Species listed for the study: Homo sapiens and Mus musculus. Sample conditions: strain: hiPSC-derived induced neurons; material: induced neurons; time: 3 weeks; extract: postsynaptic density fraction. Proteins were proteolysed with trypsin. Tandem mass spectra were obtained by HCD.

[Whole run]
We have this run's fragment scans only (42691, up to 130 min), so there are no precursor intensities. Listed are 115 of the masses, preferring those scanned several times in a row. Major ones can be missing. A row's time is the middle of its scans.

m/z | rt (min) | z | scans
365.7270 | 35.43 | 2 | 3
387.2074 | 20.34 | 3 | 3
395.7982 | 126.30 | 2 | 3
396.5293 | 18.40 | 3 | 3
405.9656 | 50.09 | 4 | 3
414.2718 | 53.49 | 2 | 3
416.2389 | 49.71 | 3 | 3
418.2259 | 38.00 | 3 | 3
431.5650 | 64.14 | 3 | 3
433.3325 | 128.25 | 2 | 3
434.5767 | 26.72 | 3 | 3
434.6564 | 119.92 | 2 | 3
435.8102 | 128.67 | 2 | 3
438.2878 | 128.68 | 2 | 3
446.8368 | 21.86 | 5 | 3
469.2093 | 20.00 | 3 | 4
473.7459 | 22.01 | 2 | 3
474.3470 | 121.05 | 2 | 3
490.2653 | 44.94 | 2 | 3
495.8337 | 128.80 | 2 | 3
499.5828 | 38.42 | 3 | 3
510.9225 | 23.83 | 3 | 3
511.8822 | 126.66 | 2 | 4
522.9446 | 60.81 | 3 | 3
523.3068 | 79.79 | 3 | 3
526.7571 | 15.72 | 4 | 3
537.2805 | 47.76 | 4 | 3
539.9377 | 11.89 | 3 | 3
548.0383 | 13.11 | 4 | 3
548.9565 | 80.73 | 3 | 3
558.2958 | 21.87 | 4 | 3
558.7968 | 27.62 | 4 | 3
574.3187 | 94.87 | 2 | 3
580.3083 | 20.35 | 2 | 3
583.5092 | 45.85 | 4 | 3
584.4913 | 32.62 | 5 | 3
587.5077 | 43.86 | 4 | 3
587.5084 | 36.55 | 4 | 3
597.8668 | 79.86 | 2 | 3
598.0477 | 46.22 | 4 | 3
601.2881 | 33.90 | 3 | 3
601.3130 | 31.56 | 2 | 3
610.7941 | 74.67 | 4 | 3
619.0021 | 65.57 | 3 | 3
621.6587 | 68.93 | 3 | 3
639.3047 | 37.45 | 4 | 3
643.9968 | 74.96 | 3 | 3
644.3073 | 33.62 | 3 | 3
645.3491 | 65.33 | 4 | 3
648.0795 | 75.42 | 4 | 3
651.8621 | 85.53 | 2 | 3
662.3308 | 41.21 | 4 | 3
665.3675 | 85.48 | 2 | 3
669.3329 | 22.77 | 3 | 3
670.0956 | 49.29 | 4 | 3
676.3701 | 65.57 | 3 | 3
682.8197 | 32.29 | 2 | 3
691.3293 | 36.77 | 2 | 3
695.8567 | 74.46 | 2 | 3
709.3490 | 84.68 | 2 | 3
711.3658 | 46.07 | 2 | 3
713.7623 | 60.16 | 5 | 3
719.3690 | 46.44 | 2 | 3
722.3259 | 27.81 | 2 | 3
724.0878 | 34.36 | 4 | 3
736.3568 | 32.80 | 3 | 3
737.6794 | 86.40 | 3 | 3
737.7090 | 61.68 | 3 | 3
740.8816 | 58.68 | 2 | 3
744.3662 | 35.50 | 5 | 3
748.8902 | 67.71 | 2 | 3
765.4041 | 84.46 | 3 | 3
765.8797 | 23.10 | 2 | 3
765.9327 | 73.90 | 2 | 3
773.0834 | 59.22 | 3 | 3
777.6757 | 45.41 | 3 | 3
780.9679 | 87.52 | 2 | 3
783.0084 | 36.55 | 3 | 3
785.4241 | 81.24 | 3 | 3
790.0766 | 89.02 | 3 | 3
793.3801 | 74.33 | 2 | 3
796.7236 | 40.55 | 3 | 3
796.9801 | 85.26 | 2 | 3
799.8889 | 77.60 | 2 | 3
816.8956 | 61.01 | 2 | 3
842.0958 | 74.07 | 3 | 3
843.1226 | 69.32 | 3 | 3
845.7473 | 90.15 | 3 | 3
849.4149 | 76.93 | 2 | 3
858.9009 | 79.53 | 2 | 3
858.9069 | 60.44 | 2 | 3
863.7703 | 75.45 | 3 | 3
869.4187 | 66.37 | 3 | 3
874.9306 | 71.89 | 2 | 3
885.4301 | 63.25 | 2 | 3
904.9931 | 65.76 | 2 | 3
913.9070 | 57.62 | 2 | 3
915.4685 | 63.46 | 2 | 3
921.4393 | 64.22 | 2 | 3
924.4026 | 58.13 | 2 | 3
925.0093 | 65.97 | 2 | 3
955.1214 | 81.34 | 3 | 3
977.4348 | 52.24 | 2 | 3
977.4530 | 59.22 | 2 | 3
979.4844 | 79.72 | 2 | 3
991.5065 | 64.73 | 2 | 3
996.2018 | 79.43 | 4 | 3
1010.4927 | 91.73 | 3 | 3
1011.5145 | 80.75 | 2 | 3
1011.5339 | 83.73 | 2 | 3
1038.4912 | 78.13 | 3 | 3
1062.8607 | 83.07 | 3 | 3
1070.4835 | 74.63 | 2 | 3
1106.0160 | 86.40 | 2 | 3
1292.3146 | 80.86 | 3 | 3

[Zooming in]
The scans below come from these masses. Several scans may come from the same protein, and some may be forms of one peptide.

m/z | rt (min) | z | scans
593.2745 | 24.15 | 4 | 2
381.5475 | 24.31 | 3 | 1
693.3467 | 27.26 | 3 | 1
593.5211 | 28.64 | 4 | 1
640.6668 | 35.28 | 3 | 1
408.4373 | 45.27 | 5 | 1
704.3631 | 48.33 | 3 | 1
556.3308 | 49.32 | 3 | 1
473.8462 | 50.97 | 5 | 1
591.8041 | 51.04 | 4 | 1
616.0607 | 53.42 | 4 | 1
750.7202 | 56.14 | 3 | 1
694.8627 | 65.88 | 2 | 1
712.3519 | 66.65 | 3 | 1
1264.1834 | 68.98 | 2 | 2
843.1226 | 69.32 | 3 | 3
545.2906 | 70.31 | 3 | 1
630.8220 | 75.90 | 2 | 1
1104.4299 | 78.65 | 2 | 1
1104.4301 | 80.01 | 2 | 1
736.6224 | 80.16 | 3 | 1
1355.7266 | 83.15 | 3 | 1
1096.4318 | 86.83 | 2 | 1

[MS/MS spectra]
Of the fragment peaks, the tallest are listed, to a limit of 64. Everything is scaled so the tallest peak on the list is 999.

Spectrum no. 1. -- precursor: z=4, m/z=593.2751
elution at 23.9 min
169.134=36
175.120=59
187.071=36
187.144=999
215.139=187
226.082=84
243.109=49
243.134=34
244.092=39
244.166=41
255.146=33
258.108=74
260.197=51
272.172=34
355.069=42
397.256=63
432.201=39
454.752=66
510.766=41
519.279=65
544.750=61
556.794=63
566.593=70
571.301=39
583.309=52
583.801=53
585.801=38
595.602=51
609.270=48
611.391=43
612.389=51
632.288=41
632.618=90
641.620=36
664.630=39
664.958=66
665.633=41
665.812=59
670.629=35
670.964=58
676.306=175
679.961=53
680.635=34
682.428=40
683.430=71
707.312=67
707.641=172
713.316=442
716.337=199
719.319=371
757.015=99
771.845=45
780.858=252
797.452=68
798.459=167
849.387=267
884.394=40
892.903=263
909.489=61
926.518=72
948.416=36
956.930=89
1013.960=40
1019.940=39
First choice: TLENQSHETLERENQEC(cam)PR
Probability: 99%
From: Nestin (NES, P48681)
Annotation: y1 at 175.120, y2 at 272.172, y3 at 432.201, y8++ at 544.750, y9++ at 609.270, y10++ at 665.812, y11++ at 716.337, y12++ at 780.858, y13++ at 849.387, y13+++ at 566.593, y14++ at 892.903, y14+++ at 595.602, y15++ at 956.930, y16++ at 1013.960, y16+++ at 676.306, y17+++ at 719.319, y18+++ at 757.015, b2 at 215.139, y2-NH3 at 255.146, y12-H2O++ at 771.845, y14-NH3++ at 884.394, y15-NH3++ at 948.416, a2 at 187.144, internal EN-H2O at 226.082, internal NQ at 243.109, internal LE at 243.134, internal EN at 244.092, internal QE at 258.108

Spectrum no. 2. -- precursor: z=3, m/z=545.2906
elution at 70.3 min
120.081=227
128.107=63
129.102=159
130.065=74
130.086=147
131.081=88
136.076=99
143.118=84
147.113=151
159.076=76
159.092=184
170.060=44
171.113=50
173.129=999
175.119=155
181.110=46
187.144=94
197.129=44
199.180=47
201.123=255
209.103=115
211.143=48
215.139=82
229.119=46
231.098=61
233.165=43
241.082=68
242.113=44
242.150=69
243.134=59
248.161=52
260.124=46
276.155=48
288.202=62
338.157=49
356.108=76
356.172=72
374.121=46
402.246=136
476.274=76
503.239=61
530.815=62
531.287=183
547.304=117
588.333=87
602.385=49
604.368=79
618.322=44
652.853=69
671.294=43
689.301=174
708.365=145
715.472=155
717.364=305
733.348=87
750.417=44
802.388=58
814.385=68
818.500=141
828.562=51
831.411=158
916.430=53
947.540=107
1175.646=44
First choice: SLEEDLETLKSLEK
Probability: 99%
From: Nestin (NES, P48681)
Annotation: y1 at 147.113, y2 at 276.155, y4 at 476.274, y5 at 604.368, y7 at 818.500, y8 at 947.540, y9++ at 530.815, y10 at 1175.646, y10++ at 588.333, y11++ at 652.853, y12++ at 717.364, b2 at 201.123, y1-H2O at 129.102, y1-NH3 at 130.086, y12-H2O++ at 708.365, a2 at 173.129, internal TL-CO at 187.144, internal TL-H2O at 197.129, internal TL at 215.139, internal DL at 229.119, internal ET at 231.098, internal LE at 243.134, internal EED-H2O at 356.108, internal EED at 374.121
Looks chimeric with: HAFFEGLNWENIR (3+), giving y1 at 175.119, b2 at 209.103, y2 at 288.202, b3 at 356.172, y3 at 402.246, b4 at 503.239, y4 at 531.287, b6 at 689.301, b7 at 802.388, y6 at 831.411, b8 at 916.430

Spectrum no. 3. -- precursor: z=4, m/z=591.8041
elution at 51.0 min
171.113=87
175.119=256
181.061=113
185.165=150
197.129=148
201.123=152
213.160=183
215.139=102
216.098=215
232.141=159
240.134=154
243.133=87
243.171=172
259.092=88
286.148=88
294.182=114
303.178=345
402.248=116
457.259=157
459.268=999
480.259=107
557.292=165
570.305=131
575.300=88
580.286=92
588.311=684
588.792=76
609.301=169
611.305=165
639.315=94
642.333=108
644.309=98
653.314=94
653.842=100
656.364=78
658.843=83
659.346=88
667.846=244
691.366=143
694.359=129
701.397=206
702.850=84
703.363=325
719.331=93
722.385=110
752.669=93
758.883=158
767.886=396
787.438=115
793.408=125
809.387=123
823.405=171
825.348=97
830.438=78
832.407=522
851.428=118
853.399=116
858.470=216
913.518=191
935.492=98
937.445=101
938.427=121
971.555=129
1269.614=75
First choice: EKHAAEVARDNLAEELEGVAGR
Probability: 99%
From: Nestin (NES, P48681)
Annotation: y1 at 175.119, y2 at 232.141, y3 at 303.178, y4 at 402.248, y5 at 459.268, y6 at 588.311, y7 at 701.397, y8 at 830.438, b11++ at 611.305, b12++ at 667.846, b13++ at 703.363, b14++ at 767.886, b15++ at 832.407, y3-NH3 at 286.148, y6-H2O at 570.305, b2-H2O at 240.134, b12-H2O++ at 658.843, b13-H2O++ at 694.359, b14-H2O++ at 758.883, b15-H2O++ at 823.405, internal VA at 171.113, internal EL-CO at 215.139, internal EL at 243.133, internal EE at 259.092, b12-H2O++ isotope at 659.346

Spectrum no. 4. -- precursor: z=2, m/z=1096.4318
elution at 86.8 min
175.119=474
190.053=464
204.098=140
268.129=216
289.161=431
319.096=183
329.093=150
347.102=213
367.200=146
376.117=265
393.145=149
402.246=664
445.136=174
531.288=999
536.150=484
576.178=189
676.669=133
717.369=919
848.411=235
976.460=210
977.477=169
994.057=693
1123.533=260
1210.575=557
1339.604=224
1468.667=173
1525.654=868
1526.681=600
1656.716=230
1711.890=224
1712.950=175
First choice: (ac)-M(ox)EGC(cam)MGEESFQMWELNR
Probability: 99%
From: Nestin (NES, P48681)
Annotation: y1 at 175.119, y2 at 289.161, y3 at 402.246, y4 at 531.288, y5 at 717.369, y6 at 848.411, y7 at 976.460, y8 at 1123.533, y9 at 1210.575, y10 at 1339.604, y11 at 1468.667, y12 at 1525.654, y13 at 1656.716, b1 at 190.053, b2 at 319.096, b3 at 376.117, b4 at 536.150, internal EGC(cam)-H2O at 329.093, internal EGC(cam) at 347.102

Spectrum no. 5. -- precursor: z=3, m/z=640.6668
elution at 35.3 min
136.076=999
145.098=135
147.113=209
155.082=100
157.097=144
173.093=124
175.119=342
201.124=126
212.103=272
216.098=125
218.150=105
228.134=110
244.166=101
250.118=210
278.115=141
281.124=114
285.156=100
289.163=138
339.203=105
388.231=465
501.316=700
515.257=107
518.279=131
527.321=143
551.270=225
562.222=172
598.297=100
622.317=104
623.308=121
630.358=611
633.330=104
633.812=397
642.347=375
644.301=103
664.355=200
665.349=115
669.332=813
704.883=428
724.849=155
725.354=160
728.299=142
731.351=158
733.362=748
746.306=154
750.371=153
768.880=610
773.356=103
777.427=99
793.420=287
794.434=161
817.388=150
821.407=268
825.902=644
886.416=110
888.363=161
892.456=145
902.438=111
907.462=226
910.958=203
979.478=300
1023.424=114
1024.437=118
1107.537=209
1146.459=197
First choice: VGLNAQAAC(cam)APR(me)C(cam)PAPPR
Probability: 80%
Could also be: other (prob. 20%)
From: Nestin (NES, P48681), if the peptide is right
Annotation: y1 at 175.119, y9++ at 518.279, y10++ at 598.297, y11++ at 633.812, y12++ at 669.332, y13++ at 733.362, y14++ at 768.880, y15++ at 825.902, y17++ at 910.958, b2 at 157.097, y13-NH3++ at 724.849, y15-NH3++ at 817.388, y17-NH3++ at 902.438, internal GLN at 285.156, y13-NH3++ isotope at 725.354

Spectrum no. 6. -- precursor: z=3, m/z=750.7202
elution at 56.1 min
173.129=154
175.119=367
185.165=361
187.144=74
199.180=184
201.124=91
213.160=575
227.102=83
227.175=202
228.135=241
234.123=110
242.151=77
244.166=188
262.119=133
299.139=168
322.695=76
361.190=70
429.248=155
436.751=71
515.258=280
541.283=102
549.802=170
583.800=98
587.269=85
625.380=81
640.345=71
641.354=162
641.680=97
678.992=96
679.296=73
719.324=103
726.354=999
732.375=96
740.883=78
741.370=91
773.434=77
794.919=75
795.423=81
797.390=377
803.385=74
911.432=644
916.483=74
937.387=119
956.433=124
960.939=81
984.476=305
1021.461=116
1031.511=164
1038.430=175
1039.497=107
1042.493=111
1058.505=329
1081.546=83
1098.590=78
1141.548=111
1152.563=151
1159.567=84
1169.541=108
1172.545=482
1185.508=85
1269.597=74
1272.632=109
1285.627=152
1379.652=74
First choice: C(pyrocam)PAPPRGPPAPAPEVEELARR
Probability: 35%
Could also be: other (prob. 65%)
From: Nestin (NES, P48681), if the peptide is right
Annotation: y1 at 175.119, y5++ at 322.695, y6 at 773.434, y7++ at 436.751, y9 at 1098.590, y9++ at 549.802, y15++ at 794.919, b7 at 719.324, b10 at 984.476, b11 at 1081.546, b12 at 1152.563, y9-NH3++ at 541.283, y15++ isotope at 795.423

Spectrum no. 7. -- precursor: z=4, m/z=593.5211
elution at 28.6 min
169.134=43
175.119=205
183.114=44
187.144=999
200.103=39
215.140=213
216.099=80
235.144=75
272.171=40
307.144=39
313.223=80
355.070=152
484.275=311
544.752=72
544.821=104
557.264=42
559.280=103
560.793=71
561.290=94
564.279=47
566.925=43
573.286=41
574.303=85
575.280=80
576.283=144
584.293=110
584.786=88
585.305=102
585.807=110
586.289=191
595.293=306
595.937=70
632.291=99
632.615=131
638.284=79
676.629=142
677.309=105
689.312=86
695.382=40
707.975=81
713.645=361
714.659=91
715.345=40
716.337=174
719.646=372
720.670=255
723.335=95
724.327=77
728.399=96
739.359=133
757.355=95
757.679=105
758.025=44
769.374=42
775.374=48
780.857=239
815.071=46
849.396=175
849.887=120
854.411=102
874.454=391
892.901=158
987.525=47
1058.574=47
Compared with scan 1, this peptide measures about 0.98 Da heavier. Shared peaks include scan 1's b2, y1, y2, y8++, y11++, y12++, y13++ and y14++. Moved by the same mass, divided by the ion's charge: that scan's y16+++ to 676.629, y17+++ to 719.646, y18+++ to 757.355.
First choice: TLEN(deam)QSHETLERENQEC(cam)PR
Probability: 65%
Could also be: TLENQ(deam)SHETLERENQEC(cam)PR (prob. 20%); TLENQSHETLERENQEC(cam)PR picked at isotope +1 (prob. 15%)
From: Nestin (NES, P48681)
Annotation for the leading candidate: y1 at 175.119, y2 at 272.171, y5 at 689.312, y8++ at 544.752, y11++ at 716.337, y12++ at 780.857, y13++ at 849.396, y14++ at 892.901, y15+++ at 638.284, y16+++ at 676.629, y17+++ at 719.646, y18+++ at 757.355, b2 at 215.140, a2 at 187.144

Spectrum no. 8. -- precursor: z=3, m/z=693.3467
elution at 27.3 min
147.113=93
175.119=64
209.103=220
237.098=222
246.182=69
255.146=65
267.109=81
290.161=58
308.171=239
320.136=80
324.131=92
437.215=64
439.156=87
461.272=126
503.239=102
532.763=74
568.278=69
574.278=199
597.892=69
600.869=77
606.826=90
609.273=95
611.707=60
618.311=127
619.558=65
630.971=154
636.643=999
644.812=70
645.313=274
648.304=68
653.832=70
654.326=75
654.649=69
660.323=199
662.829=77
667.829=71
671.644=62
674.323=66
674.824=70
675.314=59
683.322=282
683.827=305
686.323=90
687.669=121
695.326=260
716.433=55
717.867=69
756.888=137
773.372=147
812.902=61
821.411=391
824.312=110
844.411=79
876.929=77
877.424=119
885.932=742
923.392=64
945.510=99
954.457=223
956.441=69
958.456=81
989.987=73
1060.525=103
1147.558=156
First choice: VAHEEERVGLNAQAAC(cam)APR
Probability: 99%
From: Nestin (NES, P48681)
Annotation: y1 at 175.119, y4 at 503.239, y5 at 574.278, y6 at 645.313, y7 at 773.372, y8 at 844.411, y9 at 958.456, y14++ at 756.888, y15++ at 821.411, y16++ at 885.932, y17++ at 954.457, y17+++ at 636.643, y18++ at 989.987, y18+++ at 660.323, b3 at 308.171, b4 at 437.215, y2-NH3 at 255.146, y15-NH3++ at 812.902, y16-H2O++ at 876.929, y16-NH3++ at 877.424, b3-H2O at 290.161, b12-NH3++ at 644.812, prec-NH3+++ at 687.669

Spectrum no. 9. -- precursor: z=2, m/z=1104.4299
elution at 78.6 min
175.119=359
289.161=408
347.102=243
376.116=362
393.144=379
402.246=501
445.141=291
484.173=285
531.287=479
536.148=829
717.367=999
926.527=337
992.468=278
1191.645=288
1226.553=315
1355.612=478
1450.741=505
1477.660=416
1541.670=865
Compared with scan 4, the neutral mass is about 16.00 Da heavier. Shared peaks include that scan's b3, b4, y1, y2, y3, y4 and y5. Shifted by that mass: scan 4's y7 to 992.468, y9 to 1226.553, y10 to 1355.612, y12 to 1541.670.
First choice: (ac)-M(ox)EGC(cam)MGEESFQM(ox)WELNR
Probability: 99%
From: Nestin (NES, P48681)
Annotation: y1 at 175.119, y2 at 289.161, y3 at 402.246, y4 at 531.287, y5 at 717.367, y7 at 992.468, y9 at 1226.553, y10 at 1355.612, y12 at 1541.670, b3 at 376.116, b4 at 536.148, internal EGC(cam) at 347.102

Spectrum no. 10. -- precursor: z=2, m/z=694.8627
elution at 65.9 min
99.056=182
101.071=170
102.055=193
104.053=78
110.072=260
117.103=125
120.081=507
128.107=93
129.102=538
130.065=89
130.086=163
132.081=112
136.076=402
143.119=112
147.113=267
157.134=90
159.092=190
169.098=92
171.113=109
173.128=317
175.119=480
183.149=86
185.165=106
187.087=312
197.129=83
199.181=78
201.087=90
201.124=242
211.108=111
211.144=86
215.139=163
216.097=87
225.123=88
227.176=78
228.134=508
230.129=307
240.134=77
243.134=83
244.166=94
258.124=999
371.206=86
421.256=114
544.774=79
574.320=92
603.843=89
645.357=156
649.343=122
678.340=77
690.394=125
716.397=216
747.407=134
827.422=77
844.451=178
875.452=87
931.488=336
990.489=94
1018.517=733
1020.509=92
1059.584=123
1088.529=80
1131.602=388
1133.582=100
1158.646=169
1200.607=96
First choice: AWLSSQVAELER
Probability: 98%
From: Nestin (NES, P48681)
Annotation: y1 at 175.119, y6 at 716.397, y7 at 844.451, y8 at 931.488, y9 at 1018.517, y10 at 1131.602, b2 at 258.124, b3 at 371.206, y7-NH3 at 827.422, a2 at 230.129, immonium Q at 101.071, immonium E at 102.055, immonium W at 159.092

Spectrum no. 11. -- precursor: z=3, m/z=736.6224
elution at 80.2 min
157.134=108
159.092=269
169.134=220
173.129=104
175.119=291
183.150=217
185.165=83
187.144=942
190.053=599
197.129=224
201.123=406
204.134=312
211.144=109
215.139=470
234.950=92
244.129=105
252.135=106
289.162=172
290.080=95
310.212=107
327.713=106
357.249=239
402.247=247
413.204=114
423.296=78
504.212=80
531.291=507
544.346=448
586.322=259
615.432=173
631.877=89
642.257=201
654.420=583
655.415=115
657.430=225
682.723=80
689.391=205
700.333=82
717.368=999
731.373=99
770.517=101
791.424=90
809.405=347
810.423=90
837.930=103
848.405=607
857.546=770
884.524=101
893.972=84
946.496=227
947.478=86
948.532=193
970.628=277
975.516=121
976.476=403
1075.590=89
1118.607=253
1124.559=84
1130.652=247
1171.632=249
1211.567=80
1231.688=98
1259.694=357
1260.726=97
The same neutral mass as scan 9, at another charge, but 2 min later. A modification may sit on another residue here, which would move the fragments between the two sites. Recurring here: scan 9's y1, y2, y3, y4 and y5.
First choice: (ac)-M(ox)EGC(cam)M(ox)GEESFQMWELNR
Probability: 99%
From: Nestin (NES, P48681)
Annotation: y1 at 175.119, y2 at 289.162, y3 at 402.247, y4 at 531.291, y5 at 717.368, y6 at 848.405, y7 at 976.476, b1 at 190.053, y5-NH3 at 700.333, immonium W at 159.092

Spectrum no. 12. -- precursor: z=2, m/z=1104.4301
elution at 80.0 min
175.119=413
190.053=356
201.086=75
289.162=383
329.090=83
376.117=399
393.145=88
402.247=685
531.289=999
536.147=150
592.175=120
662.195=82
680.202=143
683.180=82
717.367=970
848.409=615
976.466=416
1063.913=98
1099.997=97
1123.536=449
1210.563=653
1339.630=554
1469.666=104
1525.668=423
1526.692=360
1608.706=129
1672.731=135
Same neutral mass as scan 11, at another charge and at about the same time. Recurring here: scan 11's b1, y1, y2, y3, y4, y5, y6 and y7.
First choice: (ac)-M(ox)EGC(cam)M(ox)GEESFQMWELNR
Probability: 99%
From: Nestin (NES, P48681)
Annotation: y1 at 175.119, y2 at 289.162, y3 at 402.247, y4 at 531.289, y5 at 717.367, y6 at 848.409, y7 at 976.466, y8 at 1123.536, y9 at 1210.563, y12 at 1525.668, b1 at 190.053, b3 at 376.117, b4 at 536.147, b5 at 683.180, y13-CH4SO at 1608.706

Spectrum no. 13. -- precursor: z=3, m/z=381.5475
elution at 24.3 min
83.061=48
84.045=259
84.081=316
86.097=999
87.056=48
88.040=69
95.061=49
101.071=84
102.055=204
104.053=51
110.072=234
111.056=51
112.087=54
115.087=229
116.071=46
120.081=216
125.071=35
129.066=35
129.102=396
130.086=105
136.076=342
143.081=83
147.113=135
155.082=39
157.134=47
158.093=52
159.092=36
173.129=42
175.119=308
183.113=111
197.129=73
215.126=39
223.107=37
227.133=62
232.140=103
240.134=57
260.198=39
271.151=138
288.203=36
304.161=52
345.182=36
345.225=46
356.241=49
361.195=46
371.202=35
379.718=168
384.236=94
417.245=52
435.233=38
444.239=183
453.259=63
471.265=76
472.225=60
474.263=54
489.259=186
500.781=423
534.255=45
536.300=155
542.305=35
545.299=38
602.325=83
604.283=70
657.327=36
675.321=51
First choice: AALEQRLEGR
Probability: 95%
From: Nestin (NES, P48681)
Annotation: y1 at 175.119, y2 at 232.140, y4 at 474.263, y6++ at 379.718, y7++ at 444.239, y8++ at 500.781, y9++ at 536.300, b2 at 143.081, y1-NH3 at 158.093, y6-NH3++ at 371.202, y7-H2O++ at 435.233, b2-H2O at 125.071, a2 at 115.087, immonium E-H2O at 84.045, immonium L/I at 86.097, immonium Q at 101.071, immonium E at 102.055, immonium R-NH3 at 112.087
Looks chimeric with: RNLSADQWR (3+), giving b2 at 271.151, b3 at 384.236, b4 at 471.265, y3 at 489.259, b5 at 542.305, y4 at 604.283, b6 at 657.327, y5 at 675.321

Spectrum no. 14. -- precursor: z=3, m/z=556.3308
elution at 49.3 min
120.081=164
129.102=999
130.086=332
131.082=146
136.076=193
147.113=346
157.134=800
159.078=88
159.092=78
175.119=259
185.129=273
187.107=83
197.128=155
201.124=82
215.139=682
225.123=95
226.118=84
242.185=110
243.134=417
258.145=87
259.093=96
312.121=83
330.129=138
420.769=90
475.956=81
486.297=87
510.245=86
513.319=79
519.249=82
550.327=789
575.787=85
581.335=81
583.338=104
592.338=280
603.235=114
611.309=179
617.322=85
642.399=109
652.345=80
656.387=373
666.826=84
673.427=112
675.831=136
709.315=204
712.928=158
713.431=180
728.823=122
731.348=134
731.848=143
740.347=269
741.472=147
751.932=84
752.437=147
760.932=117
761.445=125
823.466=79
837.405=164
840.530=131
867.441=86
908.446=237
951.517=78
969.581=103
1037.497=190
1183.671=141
First choice: ELLKDVEVVRPLEK
Probability: 99%
From: Nestin (NES, P48681)
Annotation: y1 at 147.113, y4 at 486.297, y5 at 642.399, y7 at 840.530, y7++ at 420.769, y8 at 969.581, y10 at 1183.671, y10++ at 592.338, y11++ at 656.387, y12++ at 712.928, y13+++ at 513.319, b2 at 243.134, b13++ at 760.932, y1-H2O at 129.102, y1-NH3 at 130.086, y2-H2O at 258.145, y10-H2O++ at 583.338, b2-H2O at 225.123, b5-H2O at 581.335, b13-H2O++ at 751.932, a2 at 215.139, prec-H2O+++ at 550.327, internal LK at 242.185, y12++ isotope at 713.431, b13-H2O++ isotope at 752.437
Looks chimeric with: ALEEALEAKEEFER (3+), giving y1 at 175.119, b2 at 185.129, y5 at 709.315, y6 at 837.405, y7 at 908.446, y8 at 1037.497

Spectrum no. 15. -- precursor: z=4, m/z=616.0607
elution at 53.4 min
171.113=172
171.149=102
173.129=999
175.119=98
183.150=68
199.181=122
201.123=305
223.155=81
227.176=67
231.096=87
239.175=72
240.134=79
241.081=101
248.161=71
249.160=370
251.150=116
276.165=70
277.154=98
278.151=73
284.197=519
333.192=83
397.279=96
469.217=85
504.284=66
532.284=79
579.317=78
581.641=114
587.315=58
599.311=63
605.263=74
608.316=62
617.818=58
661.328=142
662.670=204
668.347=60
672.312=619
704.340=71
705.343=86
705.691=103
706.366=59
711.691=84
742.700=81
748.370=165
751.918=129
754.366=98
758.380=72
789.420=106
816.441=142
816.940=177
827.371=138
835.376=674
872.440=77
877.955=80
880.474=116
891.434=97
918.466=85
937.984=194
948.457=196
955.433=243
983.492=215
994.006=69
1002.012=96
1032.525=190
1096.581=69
First choice: SLEEQDQETLRTLEKETQQR
Probability: 99%
From: Nestin (NES, P48681)
Annotation: y1 at 175.119, y4 at 532.284, y5 at 661.328, y6 at 789.420, y7 at 918.466, y12++ at 751.918, y13++ at 816.441, y14++ at 880.474, y14+++ at 587.315, y15++ at 937.984, y16++ at 1002.012, y16+++ at 668.347, y18+++ at 754.366, b2 at 201.123, a2 at 173.129, y13++ isotope at 816.940
Looks chimeric with: GILLYGPPGC(cam)GK (2+), giving b2 at 171.113, b3 at 284.197, b4 at 397.279, y7 at 672.312, y8 at 835.376, y9 at 948.457

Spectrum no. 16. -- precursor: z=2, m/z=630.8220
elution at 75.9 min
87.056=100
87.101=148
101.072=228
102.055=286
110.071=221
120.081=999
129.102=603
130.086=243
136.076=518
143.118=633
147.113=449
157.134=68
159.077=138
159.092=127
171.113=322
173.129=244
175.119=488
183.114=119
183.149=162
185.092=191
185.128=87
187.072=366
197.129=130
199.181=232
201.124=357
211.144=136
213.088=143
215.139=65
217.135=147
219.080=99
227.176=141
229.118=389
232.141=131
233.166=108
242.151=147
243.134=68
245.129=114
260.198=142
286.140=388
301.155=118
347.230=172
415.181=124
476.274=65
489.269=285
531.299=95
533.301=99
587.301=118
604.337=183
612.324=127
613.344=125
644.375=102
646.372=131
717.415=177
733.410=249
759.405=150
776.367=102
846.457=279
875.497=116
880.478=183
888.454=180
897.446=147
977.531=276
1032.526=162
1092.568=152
First choice: (fo)-SLGEEIQESLK
Probability: 70%
Could also be: S(fo)LGEEIQESLK (prob. 15%)
From: Nestin (NES, P48681)
Annotation for the leading candidate: y1 at 147.113, y2 at 260.198, y3 at 347.230, y4 at 476.274, y5 at 604.337, y6 at 717.415, y7 at 846.457, y9 at 1032.526, b2 at 229.118, b3 at 286.140, b4 at 415.181, y1-H2O at 129.102, y1-NH3 at 130.086, y5-NH3 at 587.301, a2 at 201.124, immonium Q at 101.072, immonium E at 102.055

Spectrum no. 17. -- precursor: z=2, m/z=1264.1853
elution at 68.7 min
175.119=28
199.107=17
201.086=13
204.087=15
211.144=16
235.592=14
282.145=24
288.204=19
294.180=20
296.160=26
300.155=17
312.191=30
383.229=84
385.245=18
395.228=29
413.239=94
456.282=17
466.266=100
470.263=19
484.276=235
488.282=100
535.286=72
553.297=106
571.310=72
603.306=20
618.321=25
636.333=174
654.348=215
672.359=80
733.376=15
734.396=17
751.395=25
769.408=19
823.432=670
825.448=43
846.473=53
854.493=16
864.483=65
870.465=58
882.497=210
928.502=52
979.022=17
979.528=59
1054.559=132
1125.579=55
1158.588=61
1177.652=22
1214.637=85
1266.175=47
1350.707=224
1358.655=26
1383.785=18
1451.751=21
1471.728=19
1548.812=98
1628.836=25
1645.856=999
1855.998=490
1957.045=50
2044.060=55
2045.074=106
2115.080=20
First choice: TPTLASTPIPPTPQAPSPAVDAEIR
Probability: 90%
From: Nestin (NES, P48681)
Annotation: y1 at 175.119, y2 at 288.204, y4 at 488.282, y5 at 603.306, y8 at 870.465, y10 at 1054.559, y11 at 1125.579, y13 at 1350.707, y14 at 1451.751, y15 at 1548.812, y16 at 1645.856, y16++ at 823.432, y18 at 1855.998, y18++ at 928.502, y19 at 1957.045, y19++ at 979.022, y20 at 2044.060, y21 at 2115.080, b2 at 199.107, b3 at 300.155, b4 at 413.239, b5 at 484.276, b6 at 571.310, b7 at 672.359, b8 at 769.408, b9 at 882.497, b12 at 1177.652, y12-H2O++ at 618.321, y16-NH3 at 1628.836, b3-H2O at 282.145, b4-H2O at 395.228, b5-H2O at 466.266, b6-H2O at 553.297, b7-H2O at 654.348, b8-H2O at 751.395, b9-H2O at 864.483, a4 at 385.245, a5 at 456.282, a9 at 854.493, internal AE at 201.086, internal PI at 211.144, internal PTL-H2O at 294.180, internal PPT at 296.160, internal PTL at 312.191, internal PTLA at 383.229, internal PTLAS at 470.263, y20 isotope at 2045.074

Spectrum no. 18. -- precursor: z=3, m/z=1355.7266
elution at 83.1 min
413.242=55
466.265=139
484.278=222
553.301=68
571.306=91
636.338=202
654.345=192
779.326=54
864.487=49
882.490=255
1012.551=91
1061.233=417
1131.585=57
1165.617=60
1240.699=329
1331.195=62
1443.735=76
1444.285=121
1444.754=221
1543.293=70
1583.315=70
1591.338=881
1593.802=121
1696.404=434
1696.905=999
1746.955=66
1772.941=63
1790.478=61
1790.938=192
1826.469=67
First choice: TPTLASTPIPPTPQAPSPAVDAEIRAQDAPLSLLQTQGGR picked at isotope +2
Probability: 60%
Could also be: other (prob. 40%)
From: Nestin (NES, P48681), if the peptide is right
Annotation: y12 at 1240.699, y19++ at 1012.551, y26++ at 1331.195, y28++ at 1443.735, y31++ at 1591.338, y33++ at 1696.404, y34++ at 1746.955, y35++ at 1790.478, b4 at 413.242, b5 at 484.278, b6 at 571.306, b9 at 882.490, b5-H2O at 466.265, b6-H2O at 553.301, b7-H2O at 654.345, b9-H2O at 864.487, y33++ isotope at 1696.905

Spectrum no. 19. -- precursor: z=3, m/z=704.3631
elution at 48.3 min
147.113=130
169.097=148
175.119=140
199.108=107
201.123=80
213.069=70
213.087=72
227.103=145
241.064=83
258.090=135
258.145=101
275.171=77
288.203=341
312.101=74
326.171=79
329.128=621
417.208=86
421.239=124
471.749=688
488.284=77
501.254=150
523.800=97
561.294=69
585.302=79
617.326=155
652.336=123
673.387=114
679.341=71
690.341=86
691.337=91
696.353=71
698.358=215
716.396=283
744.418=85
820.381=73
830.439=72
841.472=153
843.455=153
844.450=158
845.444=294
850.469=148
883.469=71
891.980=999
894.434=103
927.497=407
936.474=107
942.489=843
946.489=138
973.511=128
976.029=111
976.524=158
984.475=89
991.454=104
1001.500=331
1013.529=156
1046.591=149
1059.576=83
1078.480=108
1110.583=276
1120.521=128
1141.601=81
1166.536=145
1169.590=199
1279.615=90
First choice: C(cam)PAPPRGPPAPAPEVEELAR
Probability: 99%
From: Nestin (NES, P48681)
Annotation: y1 at 175.119, y4 at 488.284, y5 at 617.326, y6 at 716.396, y7 at 845.444, y8 at 942.489, y8++ at 471.749, y9 at 1013.529, y10 at 1110.583, y16++ at 843.455, y17++ at 891.980, y18++ at 927.497, y19++ at 976.029, b2 at 258.090, b3 at 329.128, b6 at 679.341, b8++ at 417.208, b10 at 1001.500, b10++ at 501.254, b12 at 1169.590, b12++ at 585.302, y17-NH3++ at 883.469, b10-NH3 at 984.475, a10 at 973.511, a12 at 1141.601, internal PA at 169.097, internal PE-CO at 199.108, internal PE at 227.103, internal PEV at 326.171, y19++ isotope at 976.524

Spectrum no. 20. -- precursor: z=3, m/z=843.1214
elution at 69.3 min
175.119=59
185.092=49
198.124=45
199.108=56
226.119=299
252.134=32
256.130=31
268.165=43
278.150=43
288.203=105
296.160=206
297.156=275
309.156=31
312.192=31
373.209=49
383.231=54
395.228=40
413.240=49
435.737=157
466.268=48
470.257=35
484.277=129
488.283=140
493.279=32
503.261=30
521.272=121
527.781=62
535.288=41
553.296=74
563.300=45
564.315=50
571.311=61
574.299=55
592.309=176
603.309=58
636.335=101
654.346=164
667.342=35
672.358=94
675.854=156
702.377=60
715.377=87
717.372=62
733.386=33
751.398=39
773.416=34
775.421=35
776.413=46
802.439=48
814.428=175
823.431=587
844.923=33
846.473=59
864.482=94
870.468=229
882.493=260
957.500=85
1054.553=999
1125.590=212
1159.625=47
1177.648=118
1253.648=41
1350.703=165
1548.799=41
The same neutral mass as scan 17, in a different charge state. The peaks in common include scan 17's y4, y5, y8, y10, y11, y13, y15 and y16++.
First choice: TPTLASTPIPPTPQAPSPAVDAEIR
Probability: 99%
From: Nestin (NES, P48681)
Annotation: y1 at 175.119, y2 at 288.203, y4 at 488.283, y5 at 603.309, y6 at 702.377, y7 at 773.416, y8 at 870.468, y8++ at 435.737, y9 at 957.500, y10 at 1054.553, y10++ at 527.781, y11 at 1125.590, y11++ at 563.300, y12 at 1253.648, y13 at 1350.703, y13++ at 675.854, y15 at 1548.799, y16++ at 823.431, b2 at 199.108, b4 at 413.240, b5 at 484.277, b6 at 571.311, b7 at 672.358, b9 at 882.493, b12 at 1177.648, y13-NH3++ at 667.342, y14-H2O++ at 717.372, y16-H2O++ at 814.428, b4-H2O at 395.228, b5-H2O at 466.268, b6-H2O at 553.296, b7-H2O at 654.346, b8-H2O at 751.398, b9-H2O at 864.482, internal PS at 185.092, internal PQ-CO at 198.124, internal PQ at 226.119, internal APS at 256.130, internal PAV at 268.165, internal PPT-H2O at 278.150, internal PPT at 296.160, internal PQA at 297.156, internal PTL at 312.192, internal TLAS at 373.209, internal PTLA at 383.231, internal PPTPQ at 521.272, internal PPTPQA at 592.309

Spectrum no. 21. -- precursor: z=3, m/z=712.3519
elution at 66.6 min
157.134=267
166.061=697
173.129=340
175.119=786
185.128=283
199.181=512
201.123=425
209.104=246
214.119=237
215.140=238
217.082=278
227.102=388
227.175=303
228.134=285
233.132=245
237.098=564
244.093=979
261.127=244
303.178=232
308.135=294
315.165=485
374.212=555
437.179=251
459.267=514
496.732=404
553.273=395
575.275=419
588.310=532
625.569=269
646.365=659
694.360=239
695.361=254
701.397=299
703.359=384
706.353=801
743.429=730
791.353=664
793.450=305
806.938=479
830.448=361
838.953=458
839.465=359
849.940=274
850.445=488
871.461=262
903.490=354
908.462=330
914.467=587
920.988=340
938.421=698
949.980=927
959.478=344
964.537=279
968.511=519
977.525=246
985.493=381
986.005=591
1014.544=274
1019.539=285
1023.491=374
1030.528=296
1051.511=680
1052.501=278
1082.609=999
Compared with scan 3, this peptide measures about 229.15 Da lighter. The peaks in common include scan 3's y1, y3, y5, y6 and y7. Moved by the same mass, divided by the ion's charge: scan 3's b11++ to 496.732 (b9++ here), b12++ to 553.273 (b10++ here).
First choice: (fo)-HAAEVARDNLAEELEGVAGR
Probability: 85%
Could also be: other (prob. 15%)
From: Nestin (NES, P48681)
Annotation: y1 at 175.119, y3 at 303.178, y5 at 459.267, y6 at 588.310, y7 at 701.397, y9 at 959.478, y16++ at 849.940, y17++ at 914.467, y18++ at 949.980, y19++ at 985.493, b1 at 166.061, b2 at 237.098, b3 at 308.135, b4 at 437.179, b9++ at 496.732, b10++ at 553.273, a2 at 209.104, prec-H2O+++ at 706.353, internal GVA at 228.134, y16++ isotope at 850.445

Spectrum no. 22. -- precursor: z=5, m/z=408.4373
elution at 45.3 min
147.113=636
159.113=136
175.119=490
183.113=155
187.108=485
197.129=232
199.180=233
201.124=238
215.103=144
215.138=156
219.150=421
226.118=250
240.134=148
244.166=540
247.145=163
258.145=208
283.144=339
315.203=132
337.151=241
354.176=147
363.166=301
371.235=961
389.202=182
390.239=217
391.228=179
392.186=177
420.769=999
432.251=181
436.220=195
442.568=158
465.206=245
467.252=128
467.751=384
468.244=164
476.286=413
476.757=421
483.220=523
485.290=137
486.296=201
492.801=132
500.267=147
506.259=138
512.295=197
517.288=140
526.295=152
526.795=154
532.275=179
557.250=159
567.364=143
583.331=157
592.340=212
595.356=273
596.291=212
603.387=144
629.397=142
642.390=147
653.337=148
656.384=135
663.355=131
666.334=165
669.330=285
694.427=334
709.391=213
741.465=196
Against scan 14, this peptide measures about 371.18 Da heavier. Shared peaks include that scan's y1, y4, y5, y7++, y10++ and y11++.
First choice: ENKELLKDVEVVRPLEK
Probability: 99%
From: Nestin (NES, P48681)
Annotation: y1 at 147.113, y4 at 486.296, y5 at 642.390, y6 at 741.465, y6++ at 371.235, y7++ at 420.769, y8++ at 485.290, y10++ at 592.340, y11++ at 656.384, y2-H2O at 258.145, y8-H2O++ at 476.286, y10-H2O++ at 583.331, b3-H2O at 354.176, b4-H2O at 483.220, b6-H2O at 709.391, b8-H2O++ at 476.757, b9-H2O++ at 526.295, b9-NH3++ at 526.795

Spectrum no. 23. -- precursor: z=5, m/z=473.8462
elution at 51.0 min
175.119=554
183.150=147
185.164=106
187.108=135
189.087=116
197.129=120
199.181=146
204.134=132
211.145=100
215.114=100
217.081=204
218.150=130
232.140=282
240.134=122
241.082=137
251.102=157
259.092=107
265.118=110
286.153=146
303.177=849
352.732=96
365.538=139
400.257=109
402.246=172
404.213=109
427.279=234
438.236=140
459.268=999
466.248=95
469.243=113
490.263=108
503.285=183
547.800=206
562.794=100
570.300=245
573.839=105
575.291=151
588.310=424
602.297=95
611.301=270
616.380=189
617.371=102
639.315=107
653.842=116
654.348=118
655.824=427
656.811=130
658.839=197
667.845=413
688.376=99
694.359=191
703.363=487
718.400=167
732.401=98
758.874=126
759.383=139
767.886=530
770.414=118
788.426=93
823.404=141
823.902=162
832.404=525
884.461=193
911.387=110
First choice: EKHAAEVARDNLAEELEGVAGR picked at isotope +1
Probability: 99%
From: Nestin (NES, P48681)
Annotation: y1 at 175.119, y2 at 232.140, y3 at 303.177, y4 at 402.246, y5 at 459.268, y6 at 588.310, b11++ at 611.301, b12++ at 667.845, b13++ at 703.363, b13+++ at 469.243, b14++ at 767.886, b15++ at 832.404, y2-NH3 at 215.114, y3-NH3 at 286.153, y6-H2O at 570.300, b2-H2O at 240.134, b11-H2O++ at 602.297, b12-H2O++ at 658.839, b13-H2O++ at 694.359, b14-H2O++ at 758.874, b15-H2O++ at 823.404, internal EE-H2O at 241.082, internal EE at 259.092, b15-H2O++ isotope at 823.902

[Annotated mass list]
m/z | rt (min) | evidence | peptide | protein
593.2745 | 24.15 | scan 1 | TLENQSHETLERENQEC(cam)PR | NES
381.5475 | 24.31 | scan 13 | AALEQRLEGR | NES
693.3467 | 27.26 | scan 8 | VAHEEERVGLNAQAAC(cam)APR | NES
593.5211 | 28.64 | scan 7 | TLEN(deam)QSHETLERENQEC(cam)PR (modification uncertain) | NES
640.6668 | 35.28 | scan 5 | VGLNAQAAC(cam)APR(me)C(cam)PAPPR (uncertain) | NES, if the peptide is right
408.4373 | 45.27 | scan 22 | ENKELLKDVEVVRPLEK | NES
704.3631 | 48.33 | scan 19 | C(cam)PAPPRGPPAPAPEVEELAR | NES
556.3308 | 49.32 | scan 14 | ELLKDVEVVRPLEK | NES
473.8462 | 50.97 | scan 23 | EKHAAEVARDNLAEELEGVAGR picked at isotope +1 | NES
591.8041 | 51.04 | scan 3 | EKHAAEVARDNLAEELEGVAGR | NES
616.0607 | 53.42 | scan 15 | SLEEQDQETLRTLEKETQQR | NES
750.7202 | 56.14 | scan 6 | C(pyrocam)PAPPRGPPAPAPEVEELARR (only a guess) | NES, if the peptide is right
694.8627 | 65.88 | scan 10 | AWLSSQVAELER | NES
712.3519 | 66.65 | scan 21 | (fo)-HAAEVARDNLAEELEGVAGR | NES
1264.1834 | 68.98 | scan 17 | TPTLASTPIPPTPQAPSPAVDAEIR | NES
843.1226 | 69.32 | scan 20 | TPTLASTPIPPTPQAPSPAVDAEIR | NES
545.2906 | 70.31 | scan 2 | SLEEDLETLKSLEK | NES
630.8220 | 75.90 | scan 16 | (fo)-SLGEEIQESLK (site uncertain) | NES
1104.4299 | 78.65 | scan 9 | (ac)-M(ox)EGC(cam)MGEESFQM(ox)WELNR | NES
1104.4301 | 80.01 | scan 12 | (ac)-M(ox)EGC(cam)M(ox)GEESFQMWELNR | NES
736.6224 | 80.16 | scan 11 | (ac)-M(ox)EGC(cam)M(ox)GEESFQMWELNR | NES
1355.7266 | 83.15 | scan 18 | TPTLASTPIPPTPQAPSPAVDAEIRAQDAPLSLLQTQGGR picked at isotope +2 (uncertain) | NES, if the peptide is right
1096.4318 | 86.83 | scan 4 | (ac)-M(ox)EGC(cam)MGEESFQMWELNR | NES

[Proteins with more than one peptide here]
- Scans 1, 2, 3, 4, 7, 8, 9, 10, 11, 12, 13, 14, 15, 16, 17, 19, 20, 21, 22 and 23: 14 peptides of Nestin (NES, P48681). These scans cover residues 1-17, 73-94, 124-135, 142-180, 240-249, 382-406, 548-608 and 746-765 of its 1621 residues. Scans 5, 6 and 18 may belong here too.